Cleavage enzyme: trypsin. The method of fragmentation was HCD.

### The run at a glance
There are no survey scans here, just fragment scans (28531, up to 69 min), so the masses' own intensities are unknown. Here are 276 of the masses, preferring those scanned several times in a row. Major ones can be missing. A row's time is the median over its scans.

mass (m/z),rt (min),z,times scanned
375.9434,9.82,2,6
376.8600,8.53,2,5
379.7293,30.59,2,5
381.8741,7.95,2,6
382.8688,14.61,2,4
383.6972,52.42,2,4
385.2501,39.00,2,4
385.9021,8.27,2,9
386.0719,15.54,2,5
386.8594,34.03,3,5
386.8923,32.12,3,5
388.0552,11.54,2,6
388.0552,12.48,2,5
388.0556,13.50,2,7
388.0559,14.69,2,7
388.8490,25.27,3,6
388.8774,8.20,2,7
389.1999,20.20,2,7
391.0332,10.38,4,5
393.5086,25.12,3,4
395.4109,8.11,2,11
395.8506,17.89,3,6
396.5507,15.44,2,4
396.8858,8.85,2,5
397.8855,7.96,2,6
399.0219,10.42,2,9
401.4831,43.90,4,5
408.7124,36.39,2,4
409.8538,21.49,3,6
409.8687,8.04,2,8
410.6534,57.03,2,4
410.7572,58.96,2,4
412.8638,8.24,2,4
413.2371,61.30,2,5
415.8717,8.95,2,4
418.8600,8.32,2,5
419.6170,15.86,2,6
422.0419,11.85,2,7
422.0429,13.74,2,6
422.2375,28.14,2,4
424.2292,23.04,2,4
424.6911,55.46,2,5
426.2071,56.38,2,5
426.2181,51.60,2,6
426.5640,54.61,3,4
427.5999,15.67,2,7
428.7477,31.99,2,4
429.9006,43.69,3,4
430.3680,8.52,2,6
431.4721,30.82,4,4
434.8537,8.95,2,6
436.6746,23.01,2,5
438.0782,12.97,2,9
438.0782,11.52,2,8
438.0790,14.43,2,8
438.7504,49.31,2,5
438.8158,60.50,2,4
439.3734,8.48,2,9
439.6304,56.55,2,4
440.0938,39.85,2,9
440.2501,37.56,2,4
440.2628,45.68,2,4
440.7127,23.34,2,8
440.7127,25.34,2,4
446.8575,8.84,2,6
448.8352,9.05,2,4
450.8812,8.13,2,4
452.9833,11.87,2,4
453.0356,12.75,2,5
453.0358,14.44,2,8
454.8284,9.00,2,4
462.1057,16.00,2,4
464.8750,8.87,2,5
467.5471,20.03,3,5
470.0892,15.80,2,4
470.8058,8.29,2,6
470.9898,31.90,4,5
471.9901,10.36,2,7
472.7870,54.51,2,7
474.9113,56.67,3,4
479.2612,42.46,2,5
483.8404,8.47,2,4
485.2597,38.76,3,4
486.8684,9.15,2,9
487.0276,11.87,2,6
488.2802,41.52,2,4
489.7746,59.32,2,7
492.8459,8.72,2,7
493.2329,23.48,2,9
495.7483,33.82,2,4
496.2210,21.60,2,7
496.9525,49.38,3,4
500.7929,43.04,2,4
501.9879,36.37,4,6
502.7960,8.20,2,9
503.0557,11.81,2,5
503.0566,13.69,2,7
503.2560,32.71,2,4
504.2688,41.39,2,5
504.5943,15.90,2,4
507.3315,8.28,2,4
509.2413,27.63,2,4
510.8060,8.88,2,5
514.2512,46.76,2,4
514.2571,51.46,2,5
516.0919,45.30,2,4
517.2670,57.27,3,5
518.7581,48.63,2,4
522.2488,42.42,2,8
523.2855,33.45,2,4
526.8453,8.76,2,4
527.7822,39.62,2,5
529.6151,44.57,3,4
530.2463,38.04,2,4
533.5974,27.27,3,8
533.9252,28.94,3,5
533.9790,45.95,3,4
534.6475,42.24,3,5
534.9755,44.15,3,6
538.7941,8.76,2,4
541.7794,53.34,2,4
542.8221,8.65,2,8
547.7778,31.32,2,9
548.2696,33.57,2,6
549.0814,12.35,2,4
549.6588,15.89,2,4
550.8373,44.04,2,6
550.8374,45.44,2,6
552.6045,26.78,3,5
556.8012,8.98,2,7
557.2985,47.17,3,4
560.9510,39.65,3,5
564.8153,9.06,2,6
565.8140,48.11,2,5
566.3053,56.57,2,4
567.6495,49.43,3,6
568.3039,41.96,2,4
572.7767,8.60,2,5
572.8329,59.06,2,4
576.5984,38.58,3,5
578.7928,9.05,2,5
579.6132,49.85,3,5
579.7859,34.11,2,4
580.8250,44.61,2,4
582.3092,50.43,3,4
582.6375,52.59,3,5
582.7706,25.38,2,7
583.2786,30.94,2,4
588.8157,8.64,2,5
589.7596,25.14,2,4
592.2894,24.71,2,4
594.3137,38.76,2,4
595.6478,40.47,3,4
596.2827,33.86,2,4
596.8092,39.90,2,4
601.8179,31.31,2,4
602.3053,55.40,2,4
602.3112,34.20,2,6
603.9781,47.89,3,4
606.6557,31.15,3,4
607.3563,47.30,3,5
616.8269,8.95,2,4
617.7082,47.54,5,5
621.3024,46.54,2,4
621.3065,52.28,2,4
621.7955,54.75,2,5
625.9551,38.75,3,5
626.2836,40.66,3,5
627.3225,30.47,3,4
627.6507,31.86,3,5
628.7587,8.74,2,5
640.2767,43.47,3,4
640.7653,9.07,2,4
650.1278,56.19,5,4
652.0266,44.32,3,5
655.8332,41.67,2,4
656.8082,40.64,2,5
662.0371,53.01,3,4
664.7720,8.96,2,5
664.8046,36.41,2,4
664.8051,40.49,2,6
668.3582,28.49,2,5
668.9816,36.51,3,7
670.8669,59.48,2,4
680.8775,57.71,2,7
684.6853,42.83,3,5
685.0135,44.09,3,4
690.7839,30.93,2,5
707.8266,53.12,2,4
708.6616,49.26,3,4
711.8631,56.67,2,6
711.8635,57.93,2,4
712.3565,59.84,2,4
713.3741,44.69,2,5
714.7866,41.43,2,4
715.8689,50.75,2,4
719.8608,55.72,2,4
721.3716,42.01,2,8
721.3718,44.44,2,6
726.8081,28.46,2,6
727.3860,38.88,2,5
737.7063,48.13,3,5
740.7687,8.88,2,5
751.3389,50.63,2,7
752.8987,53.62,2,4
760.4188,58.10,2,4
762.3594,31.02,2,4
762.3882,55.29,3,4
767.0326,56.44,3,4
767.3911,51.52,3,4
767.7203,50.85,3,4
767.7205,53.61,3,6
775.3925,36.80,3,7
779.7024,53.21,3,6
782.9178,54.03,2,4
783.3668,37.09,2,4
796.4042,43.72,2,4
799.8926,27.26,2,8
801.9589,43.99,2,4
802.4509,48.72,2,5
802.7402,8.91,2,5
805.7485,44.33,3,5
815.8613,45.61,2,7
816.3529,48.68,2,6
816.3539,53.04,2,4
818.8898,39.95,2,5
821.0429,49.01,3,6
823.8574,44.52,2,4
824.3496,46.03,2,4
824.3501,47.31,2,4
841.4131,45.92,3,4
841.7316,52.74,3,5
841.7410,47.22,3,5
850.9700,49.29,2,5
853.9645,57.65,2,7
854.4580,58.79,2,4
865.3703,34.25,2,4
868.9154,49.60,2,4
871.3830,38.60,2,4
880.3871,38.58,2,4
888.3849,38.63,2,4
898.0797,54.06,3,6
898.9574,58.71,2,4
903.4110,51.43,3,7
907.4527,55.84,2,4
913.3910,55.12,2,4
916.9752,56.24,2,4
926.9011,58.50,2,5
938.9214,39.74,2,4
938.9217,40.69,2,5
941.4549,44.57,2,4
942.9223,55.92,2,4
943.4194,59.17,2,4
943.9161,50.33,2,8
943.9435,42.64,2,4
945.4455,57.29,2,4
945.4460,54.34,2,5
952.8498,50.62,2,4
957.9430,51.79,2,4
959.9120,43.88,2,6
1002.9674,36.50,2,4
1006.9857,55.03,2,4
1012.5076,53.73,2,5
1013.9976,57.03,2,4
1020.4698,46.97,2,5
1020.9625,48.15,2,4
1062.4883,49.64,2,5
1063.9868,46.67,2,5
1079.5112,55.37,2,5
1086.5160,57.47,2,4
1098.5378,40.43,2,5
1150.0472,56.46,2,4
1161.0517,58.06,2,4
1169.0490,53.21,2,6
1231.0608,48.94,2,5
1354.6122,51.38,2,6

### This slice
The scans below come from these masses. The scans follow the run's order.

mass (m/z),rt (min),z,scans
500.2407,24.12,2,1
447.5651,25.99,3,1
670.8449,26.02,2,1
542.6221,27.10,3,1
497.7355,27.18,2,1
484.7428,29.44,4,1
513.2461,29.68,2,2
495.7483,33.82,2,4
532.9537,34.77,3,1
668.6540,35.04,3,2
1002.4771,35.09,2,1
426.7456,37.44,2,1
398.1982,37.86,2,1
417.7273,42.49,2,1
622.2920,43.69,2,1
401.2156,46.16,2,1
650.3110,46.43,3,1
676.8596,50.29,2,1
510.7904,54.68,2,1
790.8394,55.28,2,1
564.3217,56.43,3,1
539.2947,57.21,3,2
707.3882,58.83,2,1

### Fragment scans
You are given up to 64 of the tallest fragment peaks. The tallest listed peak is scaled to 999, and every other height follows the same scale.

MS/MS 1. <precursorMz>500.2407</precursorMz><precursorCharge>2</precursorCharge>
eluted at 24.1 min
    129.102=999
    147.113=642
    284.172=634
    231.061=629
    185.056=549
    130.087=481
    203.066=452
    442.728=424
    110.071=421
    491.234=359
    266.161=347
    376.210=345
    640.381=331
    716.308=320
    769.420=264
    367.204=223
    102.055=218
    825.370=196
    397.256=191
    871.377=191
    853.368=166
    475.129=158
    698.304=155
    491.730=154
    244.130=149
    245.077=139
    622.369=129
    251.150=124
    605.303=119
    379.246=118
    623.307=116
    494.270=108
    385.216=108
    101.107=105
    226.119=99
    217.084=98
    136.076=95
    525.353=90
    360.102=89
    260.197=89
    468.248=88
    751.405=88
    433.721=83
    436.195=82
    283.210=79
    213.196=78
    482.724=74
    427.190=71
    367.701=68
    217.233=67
Best candidate: DDEDKIHK
Est. probability: 99%
Not ruled out: none in contention
Fragment annotation:
y1-H2O 129.10
y1 147.11
y2 284.17
b2 231.06
y1-NH3 130.09
a2 203.07
y7^2+ 442.73
immonium H 110.07
parent-H2O^2+ 491.23
y2-H2O 266.16
y6-H2O^2+ 376.21
y5 640.38
b6 716.31
y6 769.42
immonium E 102.06
a7 825.37
y3 397.26
b7 853.37
b4 475.13
b6-H2O 698.30
parent-NH3^2+ 491.73
int DK 244.13
int DE 245.08
y5-H2O 622.37
int IH 251.15
y3-H2O 379.25
int DKIH 494.27
y6^2+ 385.22
immonium K 101.11
int DE-CO 217.08
y4 525.35
b3 360.10
y6-H2O 751.41
y7-H2O^2+ 433.72
b7^2+ 427.19

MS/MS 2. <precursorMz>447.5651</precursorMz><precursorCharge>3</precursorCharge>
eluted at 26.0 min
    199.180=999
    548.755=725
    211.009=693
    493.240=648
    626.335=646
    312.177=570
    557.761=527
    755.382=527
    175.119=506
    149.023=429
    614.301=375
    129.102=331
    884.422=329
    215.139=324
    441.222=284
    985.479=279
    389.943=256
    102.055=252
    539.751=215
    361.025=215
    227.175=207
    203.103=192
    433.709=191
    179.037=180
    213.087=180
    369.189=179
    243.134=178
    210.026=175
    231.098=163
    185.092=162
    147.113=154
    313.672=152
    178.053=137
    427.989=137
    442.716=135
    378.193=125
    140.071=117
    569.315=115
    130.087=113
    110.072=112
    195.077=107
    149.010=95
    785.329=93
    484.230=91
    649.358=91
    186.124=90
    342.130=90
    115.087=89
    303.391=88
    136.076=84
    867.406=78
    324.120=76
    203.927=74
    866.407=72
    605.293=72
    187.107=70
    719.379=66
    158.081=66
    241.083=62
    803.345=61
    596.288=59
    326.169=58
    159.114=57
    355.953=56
Best candidate: LLETEEGKEHR
Est. probability: 99%
Not ruled out: none in contention
Fragment annotation:
a2 199.18
y9-H2O^2+ 548.76
y8^2+ 493.24
y5 626.34
y2 312.18
y9^2+ 557.76
y6 755.38
y1 175.12
y10^2+ 614.30
y7 884.42
int LE-CO 215.14
y3 441.22
y8 985.48
immonium E 102.06
b2 227.18
int ET-CO 203.10
y7-H2O^2+ 433.71
int ET-H2O 213.09
y6-H2O^2+ 369.19
int LE 243.13
int ET 231.10
y5^2+ 313.67
y7^2+ 442.72
y6^2+ 378.19
y4 569.32
immonium H 110.07
y8-H2O^2+ 484.23
int GK 186.12
y7-H2O iso1 867.41
y7-H2O 866.41
y10-H2O^2+ 605.29

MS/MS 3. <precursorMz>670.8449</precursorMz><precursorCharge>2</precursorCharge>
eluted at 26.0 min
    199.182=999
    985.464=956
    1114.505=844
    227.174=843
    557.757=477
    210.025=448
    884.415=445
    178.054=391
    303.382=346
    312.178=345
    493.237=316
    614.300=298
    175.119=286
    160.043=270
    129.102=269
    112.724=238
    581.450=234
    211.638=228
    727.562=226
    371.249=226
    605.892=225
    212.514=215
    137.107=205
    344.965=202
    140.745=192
The same neutral mass as scan 2, in a different charge state and at about the same time. Recurring here: scan 2's b2, y1, y2, y7, y8, y8^2+, y9^2+ and y10^2+.
Best candidate: LLETEEGKEHR
Est. probability: 99%
Not ruled out: none in contention
Fragment annotation:
a2 199.18
y8 985.46
y9 1114.51
b2 227.17
y9^2+ 557.76
y7 884.42
y2 312.18
y8^2+ 493.24
y10^2+ 614.30
y1 175.12

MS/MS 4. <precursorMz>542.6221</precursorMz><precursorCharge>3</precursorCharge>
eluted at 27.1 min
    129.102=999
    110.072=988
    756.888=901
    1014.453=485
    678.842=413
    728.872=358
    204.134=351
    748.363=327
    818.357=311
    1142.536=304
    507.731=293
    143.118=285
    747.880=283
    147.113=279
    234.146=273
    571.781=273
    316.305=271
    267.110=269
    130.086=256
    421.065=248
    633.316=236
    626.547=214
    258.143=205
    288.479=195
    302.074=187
Best candidate: IGVTIKHEDADKDGK
Est. probability: 50%
Not ruled out: LGVTIKHEDADKDGK (50%)
Fragment annotation under the best match:
y1-H2O 129.10
immonium H 110.07
y14^2+ 756.89
y9 1014.45
y12^2+ 678.84
y2 204.13
y14-NH3^2+ 748.36
y10 1142.54
y9^2+ 507.73
a2 143.12
y14-H2O^2+ 747.88
y1 147.11
y10^2+ 571.78
int HE 267.11
y1-NH3 130.09
y6 633.32
int GVT 258.14

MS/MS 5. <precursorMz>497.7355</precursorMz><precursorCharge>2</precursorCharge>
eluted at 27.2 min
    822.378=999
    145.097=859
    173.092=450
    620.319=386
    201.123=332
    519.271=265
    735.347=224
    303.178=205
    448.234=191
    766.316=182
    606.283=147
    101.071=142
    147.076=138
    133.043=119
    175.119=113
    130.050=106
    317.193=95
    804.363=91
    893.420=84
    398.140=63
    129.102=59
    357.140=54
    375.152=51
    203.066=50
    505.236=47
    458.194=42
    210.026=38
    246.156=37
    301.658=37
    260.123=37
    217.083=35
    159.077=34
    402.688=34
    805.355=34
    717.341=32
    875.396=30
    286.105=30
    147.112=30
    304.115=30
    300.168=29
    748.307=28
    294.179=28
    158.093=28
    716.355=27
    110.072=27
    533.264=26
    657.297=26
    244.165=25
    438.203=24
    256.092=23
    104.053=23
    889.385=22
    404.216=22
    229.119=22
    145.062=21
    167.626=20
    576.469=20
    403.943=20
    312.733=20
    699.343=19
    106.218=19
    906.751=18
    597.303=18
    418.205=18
Best candidate: TASDTAMAAR
Est. probability: 99%
Not ruled out: none in contention
Fragment annotation:
y8 822.38
a2 145.10
b2 173.09
y6 620.32
y5 519.27
y7 735.35
y4 448.23
y1 175.12
y3 317.19
y8-H2O 804.36
y9 893.42
b4-H2O 357.14
b4 375.15
int SD 203.07
y2 246.16
y6-H2O^2+ 301.66
b3 260.12
int DT 217.08
int AS 159.08
y8-H2O^2+ 402.69
y8-NH3 805.36
y7-H2O 717.34
int SDT-H2O 286.11
int SDT 304.12
y3-NH3 300.17
y1-NH3 158.09
y9-H2O^2+ 438.20
immonium M 104.05
Further peaks fit a co-eluting peptide: DLC[Carbamidomethyl]TSDQR/2 at m/z 497.72, with b2 229.12, y2 303.18, y3 418.21, y4 505.24, y5 606.28, y6 766.32

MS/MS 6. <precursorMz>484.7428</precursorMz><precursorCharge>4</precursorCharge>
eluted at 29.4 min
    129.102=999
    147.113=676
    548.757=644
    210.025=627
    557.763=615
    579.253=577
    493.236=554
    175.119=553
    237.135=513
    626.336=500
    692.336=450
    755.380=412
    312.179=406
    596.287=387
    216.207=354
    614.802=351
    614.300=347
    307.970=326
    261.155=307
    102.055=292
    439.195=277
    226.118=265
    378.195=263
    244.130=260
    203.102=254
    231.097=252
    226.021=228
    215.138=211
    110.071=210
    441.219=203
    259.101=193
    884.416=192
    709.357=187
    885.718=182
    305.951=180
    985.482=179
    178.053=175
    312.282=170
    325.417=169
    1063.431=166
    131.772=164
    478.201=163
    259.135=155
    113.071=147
Best candidate: VHSDRLLETEEGKEHR selected as M+1
Est. probability: 90%
Not ruled out: none in contention
Fragment annotation:
y9-H2O^2+ 548.76
y9^2+ 557.76
y8^2+ 493.24
y1 175.12
b2 237.14
y5 626.34
y6 755.38
y2 312.18
y10^2+ iso1 614.80
y10^2+ 614.30
immonium E 102.06
b4 439.20
y6^2+ 378.20
immonium H 110.07
y3 441.22
y7 884.42
y8 985.48

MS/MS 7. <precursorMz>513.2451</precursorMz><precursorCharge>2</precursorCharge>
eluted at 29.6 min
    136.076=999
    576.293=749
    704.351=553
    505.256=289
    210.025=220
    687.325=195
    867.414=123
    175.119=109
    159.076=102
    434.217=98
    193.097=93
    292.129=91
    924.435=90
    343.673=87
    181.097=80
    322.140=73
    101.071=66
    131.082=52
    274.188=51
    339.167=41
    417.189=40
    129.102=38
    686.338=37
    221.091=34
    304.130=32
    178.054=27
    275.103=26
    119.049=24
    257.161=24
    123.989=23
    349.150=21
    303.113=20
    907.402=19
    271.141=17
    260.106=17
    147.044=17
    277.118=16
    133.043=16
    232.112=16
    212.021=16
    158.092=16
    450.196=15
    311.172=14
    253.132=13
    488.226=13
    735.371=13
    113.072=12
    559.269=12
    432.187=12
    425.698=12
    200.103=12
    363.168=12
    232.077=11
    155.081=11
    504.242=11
Best candidate: TGYQAAC[Carbamidomethyl]VR
Est. probability: 99%
Not ruled out: none in contention
Fragment annotation:
immonium Y 136.08
y5 576.29
y6 704.35
y4 505.26
y6-NH3 687.33
y7 867.41
y1 175.12
b2 159.08
y3 434.22
int GY-CO 193.10
int YQ 292.13
y8 924.44
b3 322.14
immonium Q 101.07
a2 131.08
y2 274.19
y3-NH3 417.19
int GY 221.09
b3-H2O 304.13
y2-NH3 257.16
int GYQ 349.15
int AAC[Carbamidomethyl] 303.11
y8-NH3 907.40
int QAA 271.14
int C[Carbamidomethyl]V 260.11
immonium C(cam) 133.04
int C[Carbamidomethyl]V-CO 232.11
y1-NH3 158.09
b4 450.20
y4^2+ 253.13
y4-NH3 488.23
y5-NH3 559.27
b4-H2O 432.19
y7-NH3^2+ 425.70
int QA 200.10
int YQA 363.17
int AC[Carbamidomethyl] 232.08
parent-H2O^2+ 504.24

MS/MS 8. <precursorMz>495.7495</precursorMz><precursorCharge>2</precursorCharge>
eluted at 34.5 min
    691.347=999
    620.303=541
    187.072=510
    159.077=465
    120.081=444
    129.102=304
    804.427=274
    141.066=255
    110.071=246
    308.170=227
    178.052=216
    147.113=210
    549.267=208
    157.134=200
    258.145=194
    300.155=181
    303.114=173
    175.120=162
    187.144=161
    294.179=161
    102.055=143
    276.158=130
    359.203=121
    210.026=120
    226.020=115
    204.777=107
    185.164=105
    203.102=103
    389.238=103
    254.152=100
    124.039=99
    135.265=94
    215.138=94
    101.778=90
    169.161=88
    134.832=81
Best candidate: GEIAAC[Carbamidomethyl]IEK
Est. probability: 99%
Not ruled out: none in contention
Fragment annotation:
y6 691.35
y5 620.30
b2 187.07
a2 159.08
y1-H2O 129.10
y7 804.43
y1 147.11
y4 549.27
y2-H2O 258.15
b3 300.16
int AAC[Carbamidomethyl] 303.11
immonium E 102.06
y2 276.16
y3 389.24

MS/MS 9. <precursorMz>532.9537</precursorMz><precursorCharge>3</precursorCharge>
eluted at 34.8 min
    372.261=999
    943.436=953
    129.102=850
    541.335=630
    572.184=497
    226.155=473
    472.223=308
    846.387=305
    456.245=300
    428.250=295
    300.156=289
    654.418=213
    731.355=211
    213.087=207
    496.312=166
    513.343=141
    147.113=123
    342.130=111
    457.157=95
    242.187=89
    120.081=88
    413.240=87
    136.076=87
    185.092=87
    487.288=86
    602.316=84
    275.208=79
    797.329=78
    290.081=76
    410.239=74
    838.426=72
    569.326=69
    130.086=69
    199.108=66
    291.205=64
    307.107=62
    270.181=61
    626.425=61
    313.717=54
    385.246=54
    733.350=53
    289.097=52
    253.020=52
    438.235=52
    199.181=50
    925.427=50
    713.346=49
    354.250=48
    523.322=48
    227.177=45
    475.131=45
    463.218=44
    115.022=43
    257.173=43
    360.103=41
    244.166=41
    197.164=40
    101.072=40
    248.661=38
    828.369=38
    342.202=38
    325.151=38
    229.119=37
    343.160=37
Best candidate: IKADLIPDEDDPKK
Est. probability: 99%
Not ruled out: none in contention
Fragment annotation:
y3 372.26
y8 943.44
y1-H2O 129.10
b5 541.34
int PDEDD 572.18
int PK 226.16
y8^2+ 472.22
y7 846.39
b4 428.25
int ADL 300.16
b6 654.42
y6 731.36
int PD 213.09
a5 513.34
y1 147.11
int PDE 342.13
int PDED 457.16
b2 242.19
int ADLI 413.24
int PD-CO 185.09
y4 487.29
y5 602.32
y2 275.21
b4-H2O 410.24
y1-NH3 130.09
a6 626.43
int LI-CO 199.18
y8-H2O 925.43
y6-H2O 713.35
y3-H2O 354.25
b5-H2O 523.32
int LI 227.18
int DEDD 475.13
y8-H2O^2+ 463.22
int DED 360.10
y7-H2O 828.37
int DLI 342.20
int DL 229.12

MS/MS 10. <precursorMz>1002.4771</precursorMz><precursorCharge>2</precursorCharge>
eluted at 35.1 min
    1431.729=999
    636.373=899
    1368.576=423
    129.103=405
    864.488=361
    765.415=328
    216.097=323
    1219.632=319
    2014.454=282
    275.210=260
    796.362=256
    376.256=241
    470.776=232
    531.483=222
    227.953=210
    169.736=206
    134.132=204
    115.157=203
Best candidate: SQNGGEPDFHAVEPYTKK
Est. probability: 90%
Not ruled out: none in contention
Fragment annotation:
y12 1431.73
y5 636.37
b13 1368.58
y1-H2O 129.10
y7 864.49
y6 765.42
b2 216.10
y10 1219.63
y2 275.21
y3 376.26

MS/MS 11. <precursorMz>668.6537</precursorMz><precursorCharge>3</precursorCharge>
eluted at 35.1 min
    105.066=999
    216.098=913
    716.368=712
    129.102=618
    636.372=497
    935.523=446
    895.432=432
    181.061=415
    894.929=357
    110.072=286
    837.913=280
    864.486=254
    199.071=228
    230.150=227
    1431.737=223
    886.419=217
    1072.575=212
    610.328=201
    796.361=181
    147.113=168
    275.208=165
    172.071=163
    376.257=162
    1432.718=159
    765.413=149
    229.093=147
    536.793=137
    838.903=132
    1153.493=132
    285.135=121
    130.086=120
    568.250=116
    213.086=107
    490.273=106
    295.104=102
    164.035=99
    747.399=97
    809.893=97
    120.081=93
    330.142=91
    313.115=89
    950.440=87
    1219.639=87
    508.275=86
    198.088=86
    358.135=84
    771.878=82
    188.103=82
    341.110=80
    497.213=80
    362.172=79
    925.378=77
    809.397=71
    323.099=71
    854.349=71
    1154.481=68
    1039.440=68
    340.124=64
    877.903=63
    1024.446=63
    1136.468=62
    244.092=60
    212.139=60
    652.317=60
The same neutral mass as scan 10, in a different charge state and at about the same time. Recurring here: that scan's b2, y2, y3, y5, y6, y7, y10 and y12.
Best candidate: SQNGGEPDFHAVEPYTKK
Est. probability: 99%
Not ruled out: none in contention
Fragment annotation:
b2 216.10
y12^2+ 716.37
y1-H2O 129.10
y5 636.37
y8 935.52
y16^2+ iso1 895.43
y16^2+ 894.93
immonium H 110.07
y15^2+ 837.91
y7 864.49
b2-NH3 199.07
int TK 230.15
y12 1431.74
y16-NH3^2+ 886.42
y9 1072.58
y10^2+ 610.33
y1 147.11
y2 275.21
int NG 172.07
y3 376.26
y6 765.41
int NGG 229.09
y9^2+ 536.79
int FH 285.14
y1-NH3 130.09
int PDFHA 568.25
int PD 213.09
y6-H2O 747.40
y14^2+ iso1 809.89
immonium F 120.08
b3 330.14
b3-NH3 313.12
y17-NH3^2+ 950.44
y10 1219.64
b2-H2O 198.09
int NGGE 358.14
y13-H2O^2+ 771.88
a2 188.10
int PDFH 497.21
int PYT 362.17
y14^2+ 809.40
int GGE 244.09
int TK-H2O 212.14

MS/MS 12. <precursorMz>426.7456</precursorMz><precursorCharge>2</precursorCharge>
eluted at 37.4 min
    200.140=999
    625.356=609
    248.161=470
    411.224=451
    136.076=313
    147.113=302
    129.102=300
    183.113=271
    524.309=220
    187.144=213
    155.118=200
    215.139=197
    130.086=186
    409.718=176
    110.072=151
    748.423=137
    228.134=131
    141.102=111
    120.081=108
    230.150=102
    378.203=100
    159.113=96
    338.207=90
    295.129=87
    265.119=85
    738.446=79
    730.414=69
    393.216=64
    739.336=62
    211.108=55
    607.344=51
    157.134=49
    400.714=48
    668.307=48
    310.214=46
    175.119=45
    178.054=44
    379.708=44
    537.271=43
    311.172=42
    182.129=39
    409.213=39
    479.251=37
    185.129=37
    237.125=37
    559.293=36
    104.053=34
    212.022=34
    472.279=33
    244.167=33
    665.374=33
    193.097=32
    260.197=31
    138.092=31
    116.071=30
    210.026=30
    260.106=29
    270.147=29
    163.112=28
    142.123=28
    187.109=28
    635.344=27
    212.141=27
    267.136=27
Best candidate: NLTLYTK
Est. probability: 99%
Not ruled out: none in contention
Fragment annotation:
a2 200.14
y5 625.36
y2 248.16
y3 411.22
immonium Y 136.08
y1 147.11
y1-H2O 129.10
y4 524.31
int LT-CO 187.14
int LT 215.14
y1-NH3 130.09
b2 228.13
y2-H2O 230.15
int TLY 378.20
int YT 265.12
y6 738.45
y3-H2O 393.22
b2-NH3 211.11
y5-H2O 607.34
b3-H2O 311.17
int TLYT 479.25
int YT-CO 237.13

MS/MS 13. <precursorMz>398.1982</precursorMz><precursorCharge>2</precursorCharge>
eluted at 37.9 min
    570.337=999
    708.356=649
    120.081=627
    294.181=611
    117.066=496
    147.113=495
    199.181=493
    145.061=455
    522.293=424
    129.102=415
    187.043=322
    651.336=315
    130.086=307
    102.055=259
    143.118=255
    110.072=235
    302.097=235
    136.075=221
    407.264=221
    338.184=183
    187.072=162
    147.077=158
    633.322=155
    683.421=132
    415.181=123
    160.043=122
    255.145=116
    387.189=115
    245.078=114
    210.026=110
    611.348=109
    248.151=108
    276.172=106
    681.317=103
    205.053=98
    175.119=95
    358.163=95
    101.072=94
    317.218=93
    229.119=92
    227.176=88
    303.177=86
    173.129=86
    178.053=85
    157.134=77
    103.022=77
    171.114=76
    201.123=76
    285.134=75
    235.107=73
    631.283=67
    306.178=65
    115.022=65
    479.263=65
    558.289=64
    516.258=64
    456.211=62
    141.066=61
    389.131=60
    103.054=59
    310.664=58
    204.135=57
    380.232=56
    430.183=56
Best candidate: SGEDLFK
Est. probability: 99%
Not ruled out: none in contention
Fragment annotation:
y6 708.36
immonium F 120.08
y2 294.18
a2 117.07
y1 147.11
b2 145.06
y4 522.29
y1-H2O 129.10
y5 651.34
y1-NH3 130.09
immonium E 102.06
int GED 302.10
y3 407.26
int GE 187.07
y5-H2O 633.32
int GEDL 415.18
int ED 245.08
y2-H2O 276.17
int EDL 358.16
int DL 229.12
int DL-CO 201.12
b4 389.13

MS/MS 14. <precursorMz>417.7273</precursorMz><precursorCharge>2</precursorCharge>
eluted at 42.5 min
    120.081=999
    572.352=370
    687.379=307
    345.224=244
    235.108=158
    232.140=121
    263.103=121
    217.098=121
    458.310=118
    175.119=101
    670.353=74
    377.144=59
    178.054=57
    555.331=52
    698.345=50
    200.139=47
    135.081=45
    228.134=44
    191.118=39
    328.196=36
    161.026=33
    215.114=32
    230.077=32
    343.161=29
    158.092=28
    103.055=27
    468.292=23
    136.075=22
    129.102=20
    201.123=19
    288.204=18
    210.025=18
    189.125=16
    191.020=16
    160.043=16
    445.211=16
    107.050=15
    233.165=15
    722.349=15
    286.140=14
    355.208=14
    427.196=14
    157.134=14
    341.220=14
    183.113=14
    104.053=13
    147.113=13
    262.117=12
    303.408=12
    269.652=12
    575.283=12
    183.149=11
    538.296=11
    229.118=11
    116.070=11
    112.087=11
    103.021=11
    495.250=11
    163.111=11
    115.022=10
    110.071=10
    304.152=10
Best candidate: FDNILGR
Est. probability: 99%
Not ruled out: none in contention
Fragment annotation:
immonium F 120.08
y5 572.35
y6 687.38
y3 345.22
a2 235.11
y2 232.14
b2 263.10
y4 458.31
y1 175.12
y6-NH3 670.35
b3 377.14
int NI-CO 200.14
int NI 228.13
y3-NH3 328.20
y2-NH3 215.11
int DN 230.08
int DNI 343.16
y1-NH3 158.09
int NIL 341.22
immonium R-NH3 112.09

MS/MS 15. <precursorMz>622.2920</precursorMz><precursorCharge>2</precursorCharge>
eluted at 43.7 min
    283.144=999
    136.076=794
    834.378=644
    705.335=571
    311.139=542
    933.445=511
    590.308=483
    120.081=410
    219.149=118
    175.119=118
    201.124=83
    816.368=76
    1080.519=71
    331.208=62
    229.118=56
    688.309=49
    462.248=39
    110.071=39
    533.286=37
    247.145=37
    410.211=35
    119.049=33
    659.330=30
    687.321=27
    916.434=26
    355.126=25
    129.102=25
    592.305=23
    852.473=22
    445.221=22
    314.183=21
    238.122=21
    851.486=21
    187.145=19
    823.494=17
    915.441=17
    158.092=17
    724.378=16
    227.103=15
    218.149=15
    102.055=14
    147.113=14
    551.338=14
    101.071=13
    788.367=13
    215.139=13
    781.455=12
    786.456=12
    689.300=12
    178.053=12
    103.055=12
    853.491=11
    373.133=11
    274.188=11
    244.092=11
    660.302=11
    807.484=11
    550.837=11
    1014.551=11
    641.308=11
Best candidate: YFVEN[Deamidated]GAMGVR
Est. probability: 99%
Not ruled out: none in contention
Fragment annotation:
a2 283.14
immonium Y 136.08
y8 834.38
y7 705.34
b2 311.14
y9 933.45
y6 590.31
immonium F 120.08
int FV-CO 219.15
y1 175.12
int VE-CO 201.12
y8-H2O 816.37
y10 1080.52
y3 331.21
int VE 229.12
y7-NH3 688.31
y4 462.25
y5 533.29
int FV 247.15
b3 410.21
y4-NH3 445.22
y3-NH3 314.18
y9-H2O 915.44
y1-NH3 158.09
immonium E 102.06
int EN[Deamidated]GA 373.13
y2 274.19
int N[Deamidated]GA 244.09

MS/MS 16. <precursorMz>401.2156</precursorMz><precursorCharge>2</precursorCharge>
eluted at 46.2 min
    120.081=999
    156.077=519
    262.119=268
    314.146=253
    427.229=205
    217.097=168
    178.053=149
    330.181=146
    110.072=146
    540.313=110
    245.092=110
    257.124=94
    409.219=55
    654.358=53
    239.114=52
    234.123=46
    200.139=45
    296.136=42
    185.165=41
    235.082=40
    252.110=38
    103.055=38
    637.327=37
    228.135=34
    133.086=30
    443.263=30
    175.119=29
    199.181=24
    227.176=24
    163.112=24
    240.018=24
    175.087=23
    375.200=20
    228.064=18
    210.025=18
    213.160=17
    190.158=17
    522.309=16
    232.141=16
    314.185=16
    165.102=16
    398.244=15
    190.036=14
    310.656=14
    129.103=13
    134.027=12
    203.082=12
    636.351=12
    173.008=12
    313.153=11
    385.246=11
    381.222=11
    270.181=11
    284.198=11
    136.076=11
Best candidate: FNILGTH
Est. probability: 99%
Not ruled out: none in contention
Fragment annotation:
immonium F 120.08
y1 156.08
b2 262.12
y3 314.15
y4 427.23
immonium H 110.07
y5 540.31
b2-NH3 245.09
y2 257.12
y4-H2O 409.22
y6 654.36
y2-H2O 239.11
a2 234.12
int NI-CO 200.14
y3-H2O 296.14
y6-NH3 637.33
int NI 228.14
int IL-CO 199.18
int IL 227.18
b3 375.20
y5-H2O 522.31
y6-H2O 636.35
int ILGT 385.25
int ILG 284.20

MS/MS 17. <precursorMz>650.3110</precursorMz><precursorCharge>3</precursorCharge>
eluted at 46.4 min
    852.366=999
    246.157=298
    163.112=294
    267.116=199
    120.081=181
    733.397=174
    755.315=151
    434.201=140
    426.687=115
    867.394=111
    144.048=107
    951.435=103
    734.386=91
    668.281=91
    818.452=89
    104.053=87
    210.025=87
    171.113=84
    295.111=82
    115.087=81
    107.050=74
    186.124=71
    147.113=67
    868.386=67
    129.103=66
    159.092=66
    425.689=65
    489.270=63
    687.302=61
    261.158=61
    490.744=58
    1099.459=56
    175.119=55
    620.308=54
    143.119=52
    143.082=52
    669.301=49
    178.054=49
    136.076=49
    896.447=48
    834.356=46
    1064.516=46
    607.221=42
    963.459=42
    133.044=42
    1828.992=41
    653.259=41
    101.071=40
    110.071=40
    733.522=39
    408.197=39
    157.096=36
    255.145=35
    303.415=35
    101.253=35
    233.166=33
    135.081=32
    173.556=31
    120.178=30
Best candidate: AAGTRDN[Deamidated]PTLVPSC[Carbamidomethyl]FDAR
Est. probability: 90%
Not ruled out: none in contention
Fragment annotation:
y7 852.37
y2 246.16
immonium F 120.08
y6 755.32
b9-H2O^2+ 434.20
y7^2+ 426.69
b9-H2O 867.39
y8 951.44
y5 668.28
a2 115.09
b9-NH3 868.39
b7 687.30
b10-H2O^2+ 490.74
y1 175.12
b2 143.08
b7-H2O 669.30
y7-H2O 834.36
y9 1064.52
int PSC[Carbamidomethyl]FD 607.22
immonium C(cam) 133.04

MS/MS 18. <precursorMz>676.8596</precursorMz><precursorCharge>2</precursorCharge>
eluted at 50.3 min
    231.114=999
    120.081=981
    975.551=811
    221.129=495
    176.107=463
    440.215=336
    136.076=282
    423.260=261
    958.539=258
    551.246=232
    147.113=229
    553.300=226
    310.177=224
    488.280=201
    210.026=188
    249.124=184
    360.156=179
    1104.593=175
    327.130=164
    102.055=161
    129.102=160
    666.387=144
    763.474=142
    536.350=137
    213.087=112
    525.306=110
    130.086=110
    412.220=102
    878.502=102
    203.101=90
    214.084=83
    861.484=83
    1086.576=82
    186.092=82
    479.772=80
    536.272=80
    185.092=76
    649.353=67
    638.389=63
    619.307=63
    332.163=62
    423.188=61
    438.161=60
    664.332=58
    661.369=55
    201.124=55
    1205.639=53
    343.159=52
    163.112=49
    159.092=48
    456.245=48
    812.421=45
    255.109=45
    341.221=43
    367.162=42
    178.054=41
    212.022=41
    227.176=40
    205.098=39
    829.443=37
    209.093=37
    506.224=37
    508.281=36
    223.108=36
Best candidate: FTEPDNLILYK
Est. probability: 99%
Not ruled out: none in contention
Fragment annotation:
b2-H2O 231.11
immonium F 120.08
y8 975.55
a2 221.13
int PDNL 440.22
immonium Y 136.08
y3 423.26
y1 147.11
int PDNLI 553.30
y2 310.18
y8^2+ 488.28
b2 249.12
b3-H2O 360.16
y9 1104.59
int PDN 327.13
immonium E 102.06
y1-H2O 129.10
int PDNLIL 666.39
y6 763.47
y4 536.35
int PD 213.09
y1-NH3 130.09
y7 878.50
y9-H2O 1086.58
y8-NH3^2+ 479.77
int PD-CO 185.09
y10 1205.64
int DNL 343.16
int DNLI 456.25
int NLI 341.22
int LI 227.18

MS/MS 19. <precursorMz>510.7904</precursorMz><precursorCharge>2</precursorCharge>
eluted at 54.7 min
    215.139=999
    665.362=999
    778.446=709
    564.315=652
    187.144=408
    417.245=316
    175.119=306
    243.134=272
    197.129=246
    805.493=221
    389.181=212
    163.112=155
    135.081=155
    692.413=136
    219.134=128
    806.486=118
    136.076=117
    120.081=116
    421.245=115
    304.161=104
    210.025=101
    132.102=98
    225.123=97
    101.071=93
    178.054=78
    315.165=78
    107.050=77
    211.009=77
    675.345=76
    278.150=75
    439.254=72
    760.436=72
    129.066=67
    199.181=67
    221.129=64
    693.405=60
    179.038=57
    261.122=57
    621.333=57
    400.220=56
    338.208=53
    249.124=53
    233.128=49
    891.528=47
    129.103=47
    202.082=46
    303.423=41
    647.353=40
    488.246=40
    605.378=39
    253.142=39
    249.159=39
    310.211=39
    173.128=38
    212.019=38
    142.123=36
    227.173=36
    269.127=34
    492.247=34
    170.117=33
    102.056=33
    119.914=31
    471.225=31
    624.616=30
Best candidate: ELLTFLER
Est. probability: 99%
Not ruled out: none in contention
Fragment annotation:
a2 215.14
y5 665.36
y6 778.45
y4 564.32
y3 417.25
y1 175.12
b2 243.13
immonium F 120.08
y2 304.16
b2-H2O 225.12
b4-H2O 439.25
y6-H2O 760.44
int LL-CO 199.18
int TF-CO 221.13
y3-NH3 400.22
b3-H2O 338.21
int TF 249.12
y7 891.53
y5-H2O 647.35
int LL 227.17
a1 102.06

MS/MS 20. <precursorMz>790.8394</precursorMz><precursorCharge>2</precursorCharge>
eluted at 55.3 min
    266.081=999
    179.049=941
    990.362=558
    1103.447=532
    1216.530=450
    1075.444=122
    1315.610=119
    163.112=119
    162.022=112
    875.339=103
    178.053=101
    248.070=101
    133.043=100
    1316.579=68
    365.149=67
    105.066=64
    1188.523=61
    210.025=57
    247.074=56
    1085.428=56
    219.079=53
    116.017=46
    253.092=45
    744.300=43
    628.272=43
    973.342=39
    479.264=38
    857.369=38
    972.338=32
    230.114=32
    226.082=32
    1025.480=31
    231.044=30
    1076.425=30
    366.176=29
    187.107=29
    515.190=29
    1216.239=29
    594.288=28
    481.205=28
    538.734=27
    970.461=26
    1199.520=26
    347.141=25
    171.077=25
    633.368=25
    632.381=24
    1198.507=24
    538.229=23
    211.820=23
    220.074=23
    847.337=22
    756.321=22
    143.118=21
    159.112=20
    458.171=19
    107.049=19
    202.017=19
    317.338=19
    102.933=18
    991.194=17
Best candidate: DMTQFDHDIIVSC[Carbamidomethyl]
Est. probability: 98%
Not ruled out: none in contention
Fragment annotation:
y2 266.08
y1 179.05
b8 990.36
b9 1103.45
b10 1216.53
b11 1315.61
b7 875.34
y2-H2O 248.07
immonium C(cam) 133.04
y3 365.15
b2 247.07
b9-H2O 1085.43
a2 219.08
int DH 253.09
b8-NH3 973.34
int HDII 479.26
int TQ 230.11
int HDI 366.18
int VS 187.11
int FDHD 515.19
int DHDI 481.21
y3-H2O 347.14
a7 847.34
int VS-CO 159.11
b4-H2O 458.17

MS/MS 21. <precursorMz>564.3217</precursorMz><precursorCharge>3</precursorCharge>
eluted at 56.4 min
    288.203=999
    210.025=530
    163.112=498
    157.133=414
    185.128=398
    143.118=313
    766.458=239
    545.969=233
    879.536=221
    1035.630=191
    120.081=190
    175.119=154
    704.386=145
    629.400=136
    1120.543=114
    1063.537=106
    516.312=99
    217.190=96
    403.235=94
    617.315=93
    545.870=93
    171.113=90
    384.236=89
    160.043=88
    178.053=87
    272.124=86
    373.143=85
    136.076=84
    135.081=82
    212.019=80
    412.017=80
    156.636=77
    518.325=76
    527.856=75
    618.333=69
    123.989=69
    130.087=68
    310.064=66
Best candidate: LAVGDEAGVLHLIDIR
Est. probability: 99%
Not ruled out: none in contention
Fragment annotation:
y2 288.20
a2 157.13
b2 185.13
int AV-CO 143.12
y6 766.46
y7 879.54
y9 1035.63
y1 175.12
y13^2+ 704.39
y5 629.40
y4 516.31
y3 403.24
int AV 171.11
int VGD 272.12
y9^2+ 518.33

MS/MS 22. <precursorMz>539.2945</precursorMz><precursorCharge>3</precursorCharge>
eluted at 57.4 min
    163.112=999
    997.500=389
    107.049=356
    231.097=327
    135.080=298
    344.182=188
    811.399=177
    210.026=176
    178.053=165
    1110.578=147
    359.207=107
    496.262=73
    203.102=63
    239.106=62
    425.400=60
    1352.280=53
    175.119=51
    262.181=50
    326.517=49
Best candidate: not identified

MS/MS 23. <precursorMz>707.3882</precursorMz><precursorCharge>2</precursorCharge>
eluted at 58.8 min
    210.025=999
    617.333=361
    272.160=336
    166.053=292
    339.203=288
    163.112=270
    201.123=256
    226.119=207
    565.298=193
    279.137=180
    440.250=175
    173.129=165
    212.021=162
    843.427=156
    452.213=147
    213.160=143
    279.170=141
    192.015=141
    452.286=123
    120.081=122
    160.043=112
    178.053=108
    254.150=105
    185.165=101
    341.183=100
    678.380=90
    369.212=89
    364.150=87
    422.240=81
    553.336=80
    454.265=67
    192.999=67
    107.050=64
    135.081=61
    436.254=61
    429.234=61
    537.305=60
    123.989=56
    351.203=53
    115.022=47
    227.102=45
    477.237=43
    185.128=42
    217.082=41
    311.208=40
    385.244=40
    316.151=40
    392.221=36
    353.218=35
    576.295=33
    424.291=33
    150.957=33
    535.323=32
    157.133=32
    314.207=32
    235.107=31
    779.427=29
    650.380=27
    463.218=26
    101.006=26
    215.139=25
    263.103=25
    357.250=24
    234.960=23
Best candidate: SIALSVPEPQIIM[Oxidation]
Est. probability: 99%
Not ruled out: none in contention
Fragment annotation:
y5 617.33
b3 272.16
y1 166.05
int PQI 339.20
b2 201.12
int PEPQI 565.30
y2 279.14
a2 173.13
y7 843.43
int PEPQ 452.21
int PQII 452.29
b3-H2O 254.15
int PEPQII 678.38
b6-H2O 553.34
b5-H2O 454.27
b4 385.24
y3 392.22
b8-H2O 779.43
y2-CH4SO 215.14
a4 357.25

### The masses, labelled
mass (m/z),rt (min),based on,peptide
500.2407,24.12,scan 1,DDEDKIHK
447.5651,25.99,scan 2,LLETEEGKEHR
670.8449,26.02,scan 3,LLETEEGKEHR
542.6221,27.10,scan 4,IGVTIKHEDADKDGK (I or L uncertain)
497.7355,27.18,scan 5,TASDTAMAAR
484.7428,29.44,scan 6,VHSDRLLETEEGKEHR selected as M+1
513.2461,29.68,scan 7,TGYQAAC[Carbamidomethyl]VR
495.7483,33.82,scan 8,GEIAAC[Carbamidomethyl]IEK
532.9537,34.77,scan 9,IKADLIPDEDDPKK
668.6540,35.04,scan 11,SQNGGEPDFHAVEPYTKK
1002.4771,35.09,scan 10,SQNGGEPDFHAVEPYTKK
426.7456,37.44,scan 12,NLTLYTK
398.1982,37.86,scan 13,SGEDLFK
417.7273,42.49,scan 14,FDNILGR
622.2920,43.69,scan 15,YFVEN[Deamidated]GAMGVR
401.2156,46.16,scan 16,FNILGTH
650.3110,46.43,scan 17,AAGTRDN[Deamidated]PTLVPSC[Carbamidomethyl]FDAR
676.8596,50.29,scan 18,FTEPDNLILYK
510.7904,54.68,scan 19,ELLTFLER
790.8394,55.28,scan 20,DMTQFDHDIIVSC[Carbamidomethyl]
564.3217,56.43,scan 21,LAVGDEAGVLHLIDIR
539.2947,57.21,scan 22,unknown
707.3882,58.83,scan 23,SIALSVPEPQIIM[Oxidation]